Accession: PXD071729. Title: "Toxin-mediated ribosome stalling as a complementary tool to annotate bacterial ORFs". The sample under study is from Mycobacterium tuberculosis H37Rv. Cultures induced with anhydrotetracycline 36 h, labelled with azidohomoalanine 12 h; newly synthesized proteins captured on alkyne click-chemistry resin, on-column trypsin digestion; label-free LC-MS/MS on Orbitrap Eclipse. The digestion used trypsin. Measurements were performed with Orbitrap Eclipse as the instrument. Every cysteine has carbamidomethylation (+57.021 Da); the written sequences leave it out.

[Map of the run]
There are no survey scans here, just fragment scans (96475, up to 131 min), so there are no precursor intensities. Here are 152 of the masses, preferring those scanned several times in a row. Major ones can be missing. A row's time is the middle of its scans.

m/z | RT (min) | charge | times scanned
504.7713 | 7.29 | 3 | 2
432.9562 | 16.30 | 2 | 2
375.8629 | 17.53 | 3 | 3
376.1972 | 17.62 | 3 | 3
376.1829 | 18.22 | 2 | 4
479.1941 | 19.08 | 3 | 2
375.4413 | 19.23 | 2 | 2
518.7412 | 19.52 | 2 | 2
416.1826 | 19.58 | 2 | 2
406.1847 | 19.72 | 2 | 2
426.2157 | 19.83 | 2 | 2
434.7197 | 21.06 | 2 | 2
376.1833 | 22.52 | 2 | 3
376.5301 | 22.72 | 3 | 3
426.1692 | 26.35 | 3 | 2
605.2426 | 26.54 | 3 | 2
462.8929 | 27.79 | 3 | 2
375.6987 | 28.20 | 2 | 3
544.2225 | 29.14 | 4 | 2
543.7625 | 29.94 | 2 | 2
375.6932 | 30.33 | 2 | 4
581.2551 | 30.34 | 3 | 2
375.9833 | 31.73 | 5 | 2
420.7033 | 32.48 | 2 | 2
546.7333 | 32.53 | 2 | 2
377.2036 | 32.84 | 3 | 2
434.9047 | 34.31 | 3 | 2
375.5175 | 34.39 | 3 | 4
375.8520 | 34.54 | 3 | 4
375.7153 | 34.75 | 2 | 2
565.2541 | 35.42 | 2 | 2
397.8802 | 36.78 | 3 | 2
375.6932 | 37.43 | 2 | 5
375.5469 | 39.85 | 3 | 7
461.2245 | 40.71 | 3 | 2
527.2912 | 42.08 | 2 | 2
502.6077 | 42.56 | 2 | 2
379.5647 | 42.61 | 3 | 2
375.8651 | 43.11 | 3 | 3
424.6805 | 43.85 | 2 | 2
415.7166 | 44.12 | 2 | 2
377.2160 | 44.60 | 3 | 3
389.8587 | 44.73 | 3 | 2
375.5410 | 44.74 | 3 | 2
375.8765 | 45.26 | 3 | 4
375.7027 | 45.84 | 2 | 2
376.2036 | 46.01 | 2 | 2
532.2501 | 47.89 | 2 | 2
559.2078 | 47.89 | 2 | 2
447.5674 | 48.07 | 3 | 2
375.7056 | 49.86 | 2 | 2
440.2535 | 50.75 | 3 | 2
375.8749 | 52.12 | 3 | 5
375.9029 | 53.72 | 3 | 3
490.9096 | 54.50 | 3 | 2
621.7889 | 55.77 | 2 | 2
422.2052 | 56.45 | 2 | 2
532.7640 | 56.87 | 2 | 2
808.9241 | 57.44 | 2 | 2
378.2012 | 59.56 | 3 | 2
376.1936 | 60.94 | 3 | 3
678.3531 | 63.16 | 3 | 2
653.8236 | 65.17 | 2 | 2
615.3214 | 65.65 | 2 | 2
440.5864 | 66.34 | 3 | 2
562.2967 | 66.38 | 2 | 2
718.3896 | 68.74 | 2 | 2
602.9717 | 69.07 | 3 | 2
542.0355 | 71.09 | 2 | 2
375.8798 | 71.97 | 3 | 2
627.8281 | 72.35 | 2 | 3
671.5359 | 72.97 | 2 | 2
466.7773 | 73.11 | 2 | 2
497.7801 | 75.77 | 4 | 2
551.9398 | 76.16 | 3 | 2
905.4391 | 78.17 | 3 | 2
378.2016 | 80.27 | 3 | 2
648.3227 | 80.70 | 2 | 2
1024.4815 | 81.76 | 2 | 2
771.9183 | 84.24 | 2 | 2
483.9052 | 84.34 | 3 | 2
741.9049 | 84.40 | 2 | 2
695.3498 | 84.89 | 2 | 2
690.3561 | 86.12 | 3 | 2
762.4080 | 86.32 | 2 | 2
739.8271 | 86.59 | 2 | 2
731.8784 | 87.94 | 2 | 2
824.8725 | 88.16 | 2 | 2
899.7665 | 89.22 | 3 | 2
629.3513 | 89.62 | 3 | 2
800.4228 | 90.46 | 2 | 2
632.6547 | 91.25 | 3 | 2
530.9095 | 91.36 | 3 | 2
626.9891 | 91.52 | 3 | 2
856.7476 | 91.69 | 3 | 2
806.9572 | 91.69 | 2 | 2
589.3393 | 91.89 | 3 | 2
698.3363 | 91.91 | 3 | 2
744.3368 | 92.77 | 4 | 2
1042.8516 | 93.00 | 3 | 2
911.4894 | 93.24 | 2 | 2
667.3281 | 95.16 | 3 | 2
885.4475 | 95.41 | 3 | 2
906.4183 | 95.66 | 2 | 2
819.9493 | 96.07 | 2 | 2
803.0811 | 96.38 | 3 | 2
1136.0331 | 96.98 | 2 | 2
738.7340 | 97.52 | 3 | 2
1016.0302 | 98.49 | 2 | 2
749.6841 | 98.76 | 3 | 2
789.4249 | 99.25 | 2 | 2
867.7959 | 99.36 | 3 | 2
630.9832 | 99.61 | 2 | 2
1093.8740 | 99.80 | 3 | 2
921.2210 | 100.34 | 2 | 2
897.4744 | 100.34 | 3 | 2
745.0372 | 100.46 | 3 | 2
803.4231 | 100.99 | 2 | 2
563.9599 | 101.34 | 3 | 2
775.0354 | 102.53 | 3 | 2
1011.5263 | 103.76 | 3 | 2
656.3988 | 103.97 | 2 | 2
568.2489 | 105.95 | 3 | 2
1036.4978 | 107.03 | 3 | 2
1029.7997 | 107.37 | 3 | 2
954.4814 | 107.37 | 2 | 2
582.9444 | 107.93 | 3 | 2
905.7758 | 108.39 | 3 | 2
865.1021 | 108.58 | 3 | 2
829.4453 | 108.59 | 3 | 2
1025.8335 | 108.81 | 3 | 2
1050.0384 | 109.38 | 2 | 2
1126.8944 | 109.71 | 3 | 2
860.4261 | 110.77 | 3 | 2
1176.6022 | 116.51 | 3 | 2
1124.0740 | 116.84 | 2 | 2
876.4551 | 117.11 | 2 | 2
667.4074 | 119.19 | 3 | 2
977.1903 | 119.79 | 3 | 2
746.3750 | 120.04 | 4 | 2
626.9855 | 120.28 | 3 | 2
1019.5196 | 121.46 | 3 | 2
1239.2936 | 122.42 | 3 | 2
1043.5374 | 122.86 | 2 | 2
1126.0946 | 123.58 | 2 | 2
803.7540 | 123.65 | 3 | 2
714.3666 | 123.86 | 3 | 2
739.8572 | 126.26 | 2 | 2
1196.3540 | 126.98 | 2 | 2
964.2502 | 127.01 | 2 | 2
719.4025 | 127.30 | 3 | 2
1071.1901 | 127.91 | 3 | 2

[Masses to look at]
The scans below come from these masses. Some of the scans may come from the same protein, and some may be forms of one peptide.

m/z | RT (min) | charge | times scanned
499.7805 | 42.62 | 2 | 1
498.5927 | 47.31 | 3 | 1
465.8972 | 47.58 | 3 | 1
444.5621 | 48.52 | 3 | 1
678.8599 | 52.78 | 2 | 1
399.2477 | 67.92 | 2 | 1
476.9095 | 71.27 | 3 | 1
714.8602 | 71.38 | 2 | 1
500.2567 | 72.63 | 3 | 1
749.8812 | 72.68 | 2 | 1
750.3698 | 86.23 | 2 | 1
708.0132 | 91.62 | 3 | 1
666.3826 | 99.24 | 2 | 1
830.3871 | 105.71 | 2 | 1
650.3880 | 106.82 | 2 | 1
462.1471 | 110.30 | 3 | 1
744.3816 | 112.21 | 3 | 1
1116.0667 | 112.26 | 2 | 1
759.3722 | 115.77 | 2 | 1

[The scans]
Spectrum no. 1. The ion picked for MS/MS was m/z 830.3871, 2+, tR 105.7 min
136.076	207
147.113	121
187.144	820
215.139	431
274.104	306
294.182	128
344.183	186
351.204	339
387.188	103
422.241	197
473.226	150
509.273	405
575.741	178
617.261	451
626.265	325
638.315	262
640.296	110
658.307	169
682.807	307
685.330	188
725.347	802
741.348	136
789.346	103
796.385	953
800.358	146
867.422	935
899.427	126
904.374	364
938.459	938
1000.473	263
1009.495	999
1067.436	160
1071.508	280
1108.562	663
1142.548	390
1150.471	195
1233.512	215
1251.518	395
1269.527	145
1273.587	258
Ranking:
* SGEIMAATVDFFESR	0.90
From: Probable acyl-CoA dehydrogenase FadE4 (fadE4, P96414)
Assigned peaks: 1142.548: y10; 274.104: b3; 1071.508: y9; 1000.473: y8; 1273.587: y11; 685.330: y5; 800.358: y6; 899.427: y7; 387.188: b4
Probable co-eluting peptide: TLEEGGAMDYTTIVAAAASESAGFK/3 at m/z 830.73, with 147.113: y1; 215.139: b2; 294.182: y2; 344.183: b3; 351.204: y3; 422.241: y4; 473.226: b4; 509.273: y5; 638.315: y6; 658.307: b7; 725.347: y7; 789.346: b8; 796.385: y8; 867.422: y9; 904.374: b9; 938.459: y10; 1009.495: y11; 1067.436: b10; 1108.562: y12; 1269.527: b12

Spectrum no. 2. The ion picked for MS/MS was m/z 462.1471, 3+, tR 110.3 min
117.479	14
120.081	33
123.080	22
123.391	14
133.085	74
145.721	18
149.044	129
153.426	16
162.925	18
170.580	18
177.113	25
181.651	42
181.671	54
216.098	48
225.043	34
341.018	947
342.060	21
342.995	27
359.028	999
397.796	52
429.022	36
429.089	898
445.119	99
Ranking: no confident match

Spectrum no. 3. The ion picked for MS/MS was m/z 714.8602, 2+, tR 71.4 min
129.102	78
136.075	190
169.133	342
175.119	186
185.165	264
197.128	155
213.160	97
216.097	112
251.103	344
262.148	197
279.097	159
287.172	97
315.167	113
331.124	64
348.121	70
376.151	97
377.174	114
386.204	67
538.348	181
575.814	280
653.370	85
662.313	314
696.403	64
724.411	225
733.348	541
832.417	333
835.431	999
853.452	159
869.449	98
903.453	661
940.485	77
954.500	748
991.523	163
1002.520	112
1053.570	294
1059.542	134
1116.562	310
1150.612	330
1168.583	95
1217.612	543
Ranking:
* DYPVTEADILHR	0.99
From: Probable acyl-CoA dehydrogenase FadE4 (fadE4, P96414)
Assigned peaks: 954.500: y8; 251.103: a2; 169.133: int. PV-CO; 1150.612: y10; 1053.570: y9; 575.814: y10++; 724.411: y6; 136.075: immonium Y; 175.119: y1; 538.348: y4; 853.452: y7; 279.097: b2; 197.128: int. PV; 376.151: b3; 653.370: y5
Probable co-eluting peptide: VLTGGVAVAGLDDSR/2 at m/z 715.39, with 213.160: b2; 662.313: y6; 733.348: y7; 832.417: y8; 903.453: y9; 1002.520: y10; 1059.542: y11; 1116.562: y12; 1217.612: y13

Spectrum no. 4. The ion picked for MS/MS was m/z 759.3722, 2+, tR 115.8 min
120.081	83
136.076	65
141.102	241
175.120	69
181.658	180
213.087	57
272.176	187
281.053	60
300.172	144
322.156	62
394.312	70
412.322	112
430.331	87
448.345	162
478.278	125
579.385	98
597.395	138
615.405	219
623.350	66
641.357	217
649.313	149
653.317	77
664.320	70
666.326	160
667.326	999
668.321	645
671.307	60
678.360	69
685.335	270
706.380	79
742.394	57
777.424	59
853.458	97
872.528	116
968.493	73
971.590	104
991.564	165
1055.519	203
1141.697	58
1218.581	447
Ranking:
* IWYSDFLDFVGR	0.99
From: Probable acyl-CoA dehydrogenase FadE4 (fadE4, P96414)
Assigned peaks: 1218.581: y10; 1055.519: y9; 272.176: a2; 300.172: b2; 478.278: y4; 853.458: y7; 120.081: immonium F; 968.493: y8; 175.120: y1; 136.076: immonium Y

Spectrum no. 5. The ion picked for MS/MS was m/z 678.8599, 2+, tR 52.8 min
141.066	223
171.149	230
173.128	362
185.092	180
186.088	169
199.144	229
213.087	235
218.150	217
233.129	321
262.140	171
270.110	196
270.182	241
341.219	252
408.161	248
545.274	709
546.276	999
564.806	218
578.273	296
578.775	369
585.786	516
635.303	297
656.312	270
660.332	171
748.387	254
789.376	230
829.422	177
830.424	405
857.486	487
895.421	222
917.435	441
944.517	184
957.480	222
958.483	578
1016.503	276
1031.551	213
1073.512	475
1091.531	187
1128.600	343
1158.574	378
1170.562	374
Ranking:
* VVAAVQEAEVRGE	0.99
From: Protein Rv3402c (Rv3402c, P9WGJ7)
Assigned peaks: 917.435: y8; 1158.574: y11; 1016.503: y9; 341.219: b4; 270.182: b3; 171.149: a2; 789.376: y7; 199.144: b2; 660.332: y6
Probable co-eluting peptide: GTAPSSPLNATVSR/2 at m/z 679.36, with 857.486: y8; 944.517: y9; 1031.551: y10; 1128.600: y11

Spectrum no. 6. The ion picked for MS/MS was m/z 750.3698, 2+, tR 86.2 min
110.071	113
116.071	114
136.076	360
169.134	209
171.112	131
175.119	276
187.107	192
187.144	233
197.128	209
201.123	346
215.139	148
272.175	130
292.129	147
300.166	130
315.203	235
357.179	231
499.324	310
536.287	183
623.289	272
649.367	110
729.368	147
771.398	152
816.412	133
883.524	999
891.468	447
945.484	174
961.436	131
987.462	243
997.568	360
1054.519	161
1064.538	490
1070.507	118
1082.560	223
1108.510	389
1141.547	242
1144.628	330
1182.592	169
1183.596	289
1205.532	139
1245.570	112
Ranking:
* DHVLALNGAYQMAP	0.99
From: Probable acyl-CoA dehydrogenase FadE4 (fadE4, P96414)
Assigned peaks: 891.468: b9; 136.076: immonium Y; 187.107: y2; 536.287: b5; 1182.592: b11; 116.071: y1; 110.071: immonium H; 649.367: b6

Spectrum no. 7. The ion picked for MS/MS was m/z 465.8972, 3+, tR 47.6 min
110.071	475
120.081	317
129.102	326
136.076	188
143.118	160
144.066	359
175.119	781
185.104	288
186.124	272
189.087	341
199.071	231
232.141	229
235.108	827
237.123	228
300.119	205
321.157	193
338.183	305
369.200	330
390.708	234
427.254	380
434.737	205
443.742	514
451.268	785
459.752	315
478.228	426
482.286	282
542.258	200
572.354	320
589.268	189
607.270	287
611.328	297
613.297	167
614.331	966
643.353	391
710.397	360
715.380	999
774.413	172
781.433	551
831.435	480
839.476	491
Ranking:
* DFNTHAVELHGR	0.99
From: Probable acyl-CoA dehydrogenase FadE4 (fadE4, P96414)
Assigned peaks: 235.108: a2; 175.119: y1; 781.433: y7; 110.071: immonium H; 710.397: y6; 369.200: y3; 120.081: immonium F; 459.752: y8++; 611.328: y5; 185.104: y3++; 482.286: y4; 232.141: y2

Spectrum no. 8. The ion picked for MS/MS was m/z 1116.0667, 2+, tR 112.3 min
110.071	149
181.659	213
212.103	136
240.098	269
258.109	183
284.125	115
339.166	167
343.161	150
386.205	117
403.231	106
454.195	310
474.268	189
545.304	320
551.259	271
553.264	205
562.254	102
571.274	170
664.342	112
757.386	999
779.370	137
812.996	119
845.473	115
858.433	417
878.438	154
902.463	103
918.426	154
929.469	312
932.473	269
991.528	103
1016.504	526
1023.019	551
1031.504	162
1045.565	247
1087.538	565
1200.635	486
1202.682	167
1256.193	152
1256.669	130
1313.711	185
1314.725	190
Ranking:
* EQVDVFAELLASATPDAAQQK	0.99
From: Probable acyl-CoA dehydrogenase FadE4 (fadE4, P96414)
Assigned peaks: 757.386: y7; 1087.538: y11; 1016.504: y10; 1200.635: y12; 858.433: y8; 545.304: y5; 929.469: y9; 454.195: b4-H2O; 240.098: b2-H2O; 553.264: b5-H2O; 1314.725: y13 isotope; 474.268: y4; 1313.711: y13; 258.109: b2; 571.274: b5; 339.166: b3-H2O; 1031.504: b9; 918.426: b8; 343.161: int. QVD; 386.205: y3-NH3; 284.125: int. PDA; 403.231: y3

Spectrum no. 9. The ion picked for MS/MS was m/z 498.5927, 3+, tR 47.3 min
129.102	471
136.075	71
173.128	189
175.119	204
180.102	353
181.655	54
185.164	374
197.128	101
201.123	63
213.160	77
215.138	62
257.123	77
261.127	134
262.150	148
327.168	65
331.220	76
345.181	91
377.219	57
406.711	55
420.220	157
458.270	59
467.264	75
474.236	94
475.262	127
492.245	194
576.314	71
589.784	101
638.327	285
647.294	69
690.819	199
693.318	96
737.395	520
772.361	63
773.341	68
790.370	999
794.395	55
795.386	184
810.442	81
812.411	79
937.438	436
Ranking:
* LVDTKFPSNTESR	0.99
From: Uncharacterized protein Rv2206 (Rv2206, P9WLI5)
Assigned peaks: 790.370: y7; 937.438: y8; 185.164: a2; 175.119: y1; 492.245: y4; 262.150: y2; 693.318: y6; 474.236: y4-H2O; 213.160: b2; 773.341: y7-NH3; 772.361: y7-H2O; 377.219: int. TKF

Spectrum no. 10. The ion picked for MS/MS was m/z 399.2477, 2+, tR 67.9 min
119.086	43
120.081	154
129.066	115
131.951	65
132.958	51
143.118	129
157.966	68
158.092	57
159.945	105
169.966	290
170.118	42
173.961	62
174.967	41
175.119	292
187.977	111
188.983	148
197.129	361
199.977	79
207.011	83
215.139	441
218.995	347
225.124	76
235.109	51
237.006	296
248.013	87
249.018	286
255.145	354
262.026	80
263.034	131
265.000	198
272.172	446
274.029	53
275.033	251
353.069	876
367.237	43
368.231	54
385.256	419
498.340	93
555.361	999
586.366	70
Ranking:
* EIGLLPR	0.80
* EIGILPR	0.20
From: Probable acyl-CoA dehydrogenase FadE4 (fadE4, P96414)
Assigned peaks, assuming the first: 555.361: y5; 272.172: y2; 215.139: a2; 385.256: y3; 255.145: y2-NH3; 175.119: y1; 498.340: y4; 225.124: b2-H2O; 158.092: y1-NH3; 368.231: y3-NH3

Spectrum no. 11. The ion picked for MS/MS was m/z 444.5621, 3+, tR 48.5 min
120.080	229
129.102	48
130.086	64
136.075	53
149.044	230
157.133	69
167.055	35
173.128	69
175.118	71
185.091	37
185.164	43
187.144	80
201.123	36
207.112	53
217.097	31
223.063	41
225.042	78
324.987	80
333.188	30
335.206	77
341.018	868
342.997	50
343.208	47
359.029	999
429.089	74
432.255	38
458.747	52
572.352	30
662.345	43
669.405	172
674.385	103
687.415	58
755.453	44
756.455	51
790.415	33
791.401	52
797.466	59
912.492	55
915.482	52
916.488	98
Ranking:
* ALYESVTHAANR	0.25
From: Probable acyl-CoA dehydrogenase FadE4 (fadE4, P96414), if the peptide is right
Assigned peaks: 175.118: y1; 157.133: a2; 136.075: immonium Y

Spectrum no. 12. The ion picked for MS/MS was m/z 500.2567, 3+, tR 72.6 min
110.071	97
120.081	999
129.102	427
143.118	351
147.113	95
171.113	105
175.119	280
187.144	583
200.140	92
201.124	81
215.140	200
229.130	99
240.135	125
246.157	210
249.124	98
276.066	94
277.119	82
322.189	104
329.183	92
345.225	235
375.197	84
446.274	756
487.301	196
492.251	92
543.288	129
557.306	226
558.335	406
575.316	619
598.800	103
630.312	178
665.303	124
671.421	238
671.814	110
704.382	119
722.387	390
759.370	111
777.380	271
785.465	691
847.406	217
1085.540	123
Ranking:
* GVEKDTFFETVAR	0.99
From: Probable acyl-CoA dehydrogenase FadE4 (fadE4, P96414)
Assigned peaks: 120.081: immonium F; 446.274: y4; 575.316: y5; 129.102: a2; 722.387: y6; 143.118: int. VA-CO; 175.119: y1; 777.380: b7; 345.225: y3; 557.306: y5-H2O; 246.157: y2; 630.312: b6; 759.370: b7-H2O; 171.113: int. VA; 598.800: y10-NH3++; 229.130: y2-NH3; 249.124: int. TF; 277.119: int. FE; 201.124: int. TV
Probable co-eluting peptide: TLNLAAQLR/2 at m/z 500.30, with 215.140: b2; 329.183: b3; 487.301: y4; 558.335: y5; 671.421: y6; 785.465: y7

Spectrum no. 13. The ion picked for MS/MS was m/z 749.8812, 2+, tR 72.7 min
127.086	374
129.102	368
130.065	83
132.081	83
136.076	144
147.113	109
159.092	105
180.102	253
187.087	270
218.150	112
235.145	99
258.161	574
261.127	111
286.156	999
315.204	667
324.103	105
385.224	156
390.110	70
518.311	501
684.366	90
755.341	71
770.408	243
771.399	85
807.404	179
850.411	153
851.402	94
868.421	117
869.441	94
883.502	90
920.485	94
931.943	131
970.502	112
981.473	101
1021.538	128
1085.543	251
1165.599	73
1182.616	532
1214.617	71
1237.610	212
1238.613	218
Ranking:
* GVEKDTFFETVAR	0.90
From: Probable acyl-CoA dehydrogenase FadE4 (fadE4, P96414)
Assigned peaks: 129.102: a2; 1085.543: y9; 970.502: y8; 869.441: y7
Probable co-eluting peptide: LM[+15.9949]SETLSSDPVFR/2 at m/z 749.37, with 261.127: b2; 518.311: y4; 807.404: y7; 920.485: y8; 1021.538: y9; 1237.610: y11

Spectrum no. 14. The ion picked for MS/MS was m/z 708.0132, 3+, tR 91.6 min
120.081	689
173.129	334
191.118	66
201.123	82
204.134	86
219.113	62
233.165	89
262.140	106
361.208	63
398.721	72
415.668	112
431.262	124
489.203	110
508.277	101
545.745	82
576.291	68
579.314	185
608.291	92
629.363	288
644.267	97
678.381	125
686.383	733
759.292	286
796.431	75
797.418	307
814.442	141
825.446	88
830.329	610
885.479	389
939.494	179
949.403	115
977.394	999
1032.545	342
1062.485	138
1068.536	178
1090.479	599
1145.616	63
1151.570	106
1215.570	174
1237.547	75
Ranking:
* RDDAADDAFLFAQGPTGGLGK	0.99
From: Probable acyl-CoA dehydrogenase FadE4 (fadE4, P96414)
Assigned peaks: 977.394: b9; 686.383: y8; 120.081: immonium F; 830.329: b8; 1090.479: b10; 885.479: y10; 1032.545: y11; 797.418: y9-NH3; 629.363: y7; 759.292: b7; 814.442: y9; 1062.485: a10; 431.262: y5; 949.403: a9; 415.668: b8++; 489.203: b9++; 644.267: b6; 204.134: y2; 545.745: b10++; 796.431: y9-H2O; 1237.547: b11; 398.721: y9-H2O++; 191.118: int. AF-CO; 219.113: int. AF
Probable co-eluting peptide: TVM[+15.9949]ENFVAFVDK/2 at m/z 708.35, with 201.123: b2; 262.140: y2; 361.208: y3; 508.277: y4; 579.314: y5; 678.381: y6; 825.446: y7; 939.494: y8; 1068.536: y9; 1215.570: y10

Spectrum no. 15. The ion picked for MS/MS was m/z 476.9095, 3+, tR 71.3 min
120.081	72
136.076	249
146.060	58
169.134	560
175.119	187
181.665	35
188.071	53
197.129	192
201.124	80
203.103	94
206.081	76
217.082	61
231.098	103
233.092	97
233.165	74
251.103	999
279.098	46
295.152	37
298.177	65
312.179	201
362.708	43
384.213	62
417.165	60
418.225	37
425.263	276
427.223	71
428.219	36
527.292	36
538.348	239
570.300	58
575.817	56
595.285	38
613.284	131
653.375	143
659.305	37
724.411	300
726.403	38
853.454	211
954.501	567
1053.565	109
Same neutral mass as scan 3, in a different charge state and at about the same time. The peaks in common include scan 3's y1, y4, y5, y6, y7, y8, y9 and y10++.
Ranking:
* DYPVTEADILHR	0.99
From: Probable acyl-CoA dehydrogenase FadE4 (fadE4, P96414)
Assigned peaks: 251.103: a2; 954.501: y8; 169.134: int. PV-CO; 724.411: y6; 425.263: y3; 136.076: immonium Y; 538.348: y4; 853.454: y7; 312.179: y2; 197.129: int. PV; 175.119: y1; 653.375: y5; 613.284: int. PVTEAD; 1053.565: y9; 231.098: int. TE; 203.103: int. TE-CO; 201.124: int. VT; 427.223: int. PVTE; 298.177: int. PVT; 384.213: y10+++; 417.165: int. TEAD; 575.817: y10++; 279.098: b2; 362.708: y6++; 295.152: y2-NH3; 418.225: y7-H2O++; 527.292: y9++

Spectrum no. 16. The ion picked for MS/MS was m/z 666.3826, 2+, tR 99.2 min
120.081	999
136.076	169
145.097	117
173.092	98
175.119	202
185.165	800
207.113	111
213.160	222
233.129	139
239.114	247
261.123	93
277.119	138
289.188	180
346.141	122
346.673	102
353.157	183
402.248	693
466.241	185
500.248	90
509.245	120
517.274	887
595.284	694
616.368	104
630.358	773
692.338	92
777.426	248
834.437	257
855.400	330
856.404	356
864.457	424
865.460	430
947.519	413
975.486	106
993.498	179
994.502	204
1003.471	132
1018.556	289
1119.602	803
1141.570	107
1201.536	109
Ranking:
* VITALW[+31.9898]DVIAAK	0.90
From: Probable acyl-CoA dehydrogenase FadE4 (fadE4, P96414)
Assigned peaks: 1119.602: y10; 185.165: a2; 947.519: y8; 1018.556: y9; 834.437: y7; 213.160: b2; 289.188: y3; 616.368: y6

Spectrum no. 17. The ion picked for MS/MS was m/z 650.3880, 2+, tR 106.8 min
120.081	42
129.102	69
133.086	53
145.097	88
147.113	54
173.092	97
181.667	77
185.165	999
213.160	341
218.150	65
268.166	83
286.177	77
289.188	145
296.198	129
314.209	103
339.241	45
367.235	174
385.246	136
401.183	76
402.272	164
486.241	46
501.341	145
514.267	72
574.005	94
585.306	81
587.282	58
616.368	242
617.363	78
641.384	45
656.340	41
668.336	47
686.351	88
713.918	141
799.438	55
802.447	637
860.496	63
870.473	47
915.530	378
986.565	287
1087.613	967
Compared with scan 16, the neutral mass is about 31.99 Da lighter. Recurring here: that scan's b2, y3 and y6. Shifted by that mass: scan 16's y7 to 802.447, y8 to 915.530, y9 to 986.565, y10 to 1087.613.
Ranking:
* VITALWDVIAAK	0.99
From: Probable acyl-CoA dehydrogenase FadE4 (fadE4, P96414)
Assigned peaks: 185.165: a2; 1087.613: y10; 802.447: y7; 915.530: y8; 213.160: b2; 986.565: y9; 616.368: y6; 367.235: b4-H2O; 402.272: y4; 289.188: y3; 501.341: y5; 385.246: b4; 296.198: b3-H2O; 314.209: b3; 173.092: int. TA; 145.097: int. TA-CO; 268.166: int. ITA-H2O; 286.177: int. ITA; 401.183: int. WDV; 514.267: int. LWDV; 129.102: y1-H2O; 218.150: y2; 799.438: b7; 147.113: y1; 641.384: precursor-H2O++

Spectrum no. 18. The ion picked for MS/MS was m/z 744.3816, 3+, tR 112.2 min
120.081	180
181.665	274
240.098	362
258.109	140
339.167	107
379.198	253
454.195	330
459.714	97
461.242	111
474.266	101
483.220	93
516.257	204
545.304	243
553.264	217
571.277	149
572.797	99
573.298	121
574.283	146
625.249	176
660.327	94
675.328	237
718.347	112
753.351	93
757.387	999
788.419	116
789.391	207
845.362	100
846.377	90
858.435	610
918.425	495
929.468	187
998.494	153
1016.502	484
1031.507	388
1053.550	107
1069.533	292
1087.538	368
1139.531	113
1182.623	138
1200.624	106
Same neutral mass as scan 8, at another charge and at about the same time. The peaks in common include scan 8's y4, y5, y7, y8, y9, y10, y11 and y12.
Ranking:
* EQVDVFAELLASATPDAAQQK	0.99
From: Probable acyl-CoA dehydrogenase FadE4 (fadE4, P96414)
Assigned peaks: 757.387: y7; 858.435: y8; 918.425: b8; 1016.502: y10; 1031.507: b9; 1087.538: y11; 240.098: b2-H2O; 454.195: b4-H2O; 1069.533: y11-H2O; 379.198: y7++; 545.304: y5; 553.264: b5-H2O; 789.391: b7; 929.468: y9; 120.081: immonium F; 998.494: y10-H2O; 571.277: b5; 258.109: b2; 1182.623: y12-H2O; 718.347: b6; 461.242: int. VDVF; 339.167: b3-H2O; 1200.624: y12; 474.266: y4; 660.327: y6; 483.220: int. PDAAQ

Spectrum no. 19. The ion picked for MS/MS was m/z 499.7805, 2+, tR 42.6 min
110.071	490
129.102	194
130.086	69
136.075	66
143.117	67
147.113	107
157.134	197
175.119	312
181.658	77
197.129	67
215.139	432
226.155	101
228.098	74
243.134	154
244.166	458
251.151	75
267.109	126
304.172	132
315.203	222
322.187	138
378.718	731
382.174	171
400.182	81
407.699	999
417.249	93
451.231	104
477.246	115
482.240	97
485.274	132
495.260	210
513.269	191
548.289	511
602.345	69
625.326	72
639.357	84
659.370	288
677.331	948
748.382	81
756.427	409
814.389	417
Ranking:
* LEPGGSTIPK	0.99
From: Protein Rv3402c (Rv3402c, P9WGJ7)
Assigned peaks: 378.718: y8++; 244.166: y2; 215.139: a2; 756.427: y8; 659.370: y7; 129.102: y1-H2O; 513.269: int. PGGSTI; 243.134: b2; 147.113: y1; 226.155: y2-H2O; 400.182: int. PGGST; 130.086: y1-NH3
Probable co-eluting peptide: ALHEMLER/2 at m/z 499.76, with 175.119: y1; 322.187: b3; 417.249: y3; 451.231: b4; 548.289: y4; 677.331: y5; 814.389: y6

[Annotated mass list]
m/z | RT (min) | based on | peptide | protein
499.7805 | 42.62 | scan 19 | LEPGGSTIPK | Rv3402c
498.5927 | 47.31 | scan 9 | LVDTKFPSNTESR | Rv2206
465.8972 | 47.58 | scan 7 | DFNTHAVELHGR | fadE4
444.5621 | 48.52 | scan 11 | ALYESVTHAANR (only a guess) | fadE4, if the peptide is right
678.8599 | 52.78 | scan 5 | VVAAVQEAEVRGE | Rv3402c
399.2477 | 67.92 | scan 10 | EIGLLPR (I or L uncertain) | fadE4
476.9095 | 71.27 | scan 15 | DYPVTEADILHR | fadE4
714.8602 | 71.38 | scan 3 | DYPVTEADILHR | fadE4
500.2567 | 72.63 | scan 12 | GVEKDTFFETVAR | fadE4
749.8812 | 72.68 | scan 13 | GVEKDTFFETVAR | fadE4
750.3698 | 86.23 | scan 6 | DHVLALNGAYQMAP | fadE4
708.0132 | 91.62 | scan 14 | RDDAADDAFLFAQGPTGGLGK | fadE4
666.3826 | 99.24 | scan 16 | VITALW[+31.9898]DVIAAK | fadE4
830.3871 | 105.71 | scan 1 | SGEIMAATVDFFESR | fadE4
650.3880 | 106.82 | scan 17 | VITALWDVIAAK | fadE4
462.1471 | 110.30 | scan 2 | unassigned | -
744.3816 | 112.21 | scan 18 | EQVDVFAELLASATPDAAQQK | fadE4
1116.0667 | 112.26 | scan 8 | EQVDVFAELLASATPDAAQQK | fadE4
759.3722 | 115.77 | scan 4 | IWYSDFLDFVGR | fadE4

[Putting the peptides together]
- Scans 1, 3, 4, 6, 7, 8, 10, 12, 13, 14, 15, 16, 17 and 18: 10 peptides of Probable acyl-CoA dehydrogenase FadE4 (fadE4, P96414). These scans cover residues 17-31, 44-55, 222-233, 340-371, 404-424, 448-468, 513-524 and 555-568 of its 568 residues. Scan 11 may belong here too.
- Scans 5 and 19: 2 peptides of Protein Rv3402c (Rv3402c, P9WGJ7). These scans cover residues 28-37 and 400-412 of its 412 residues.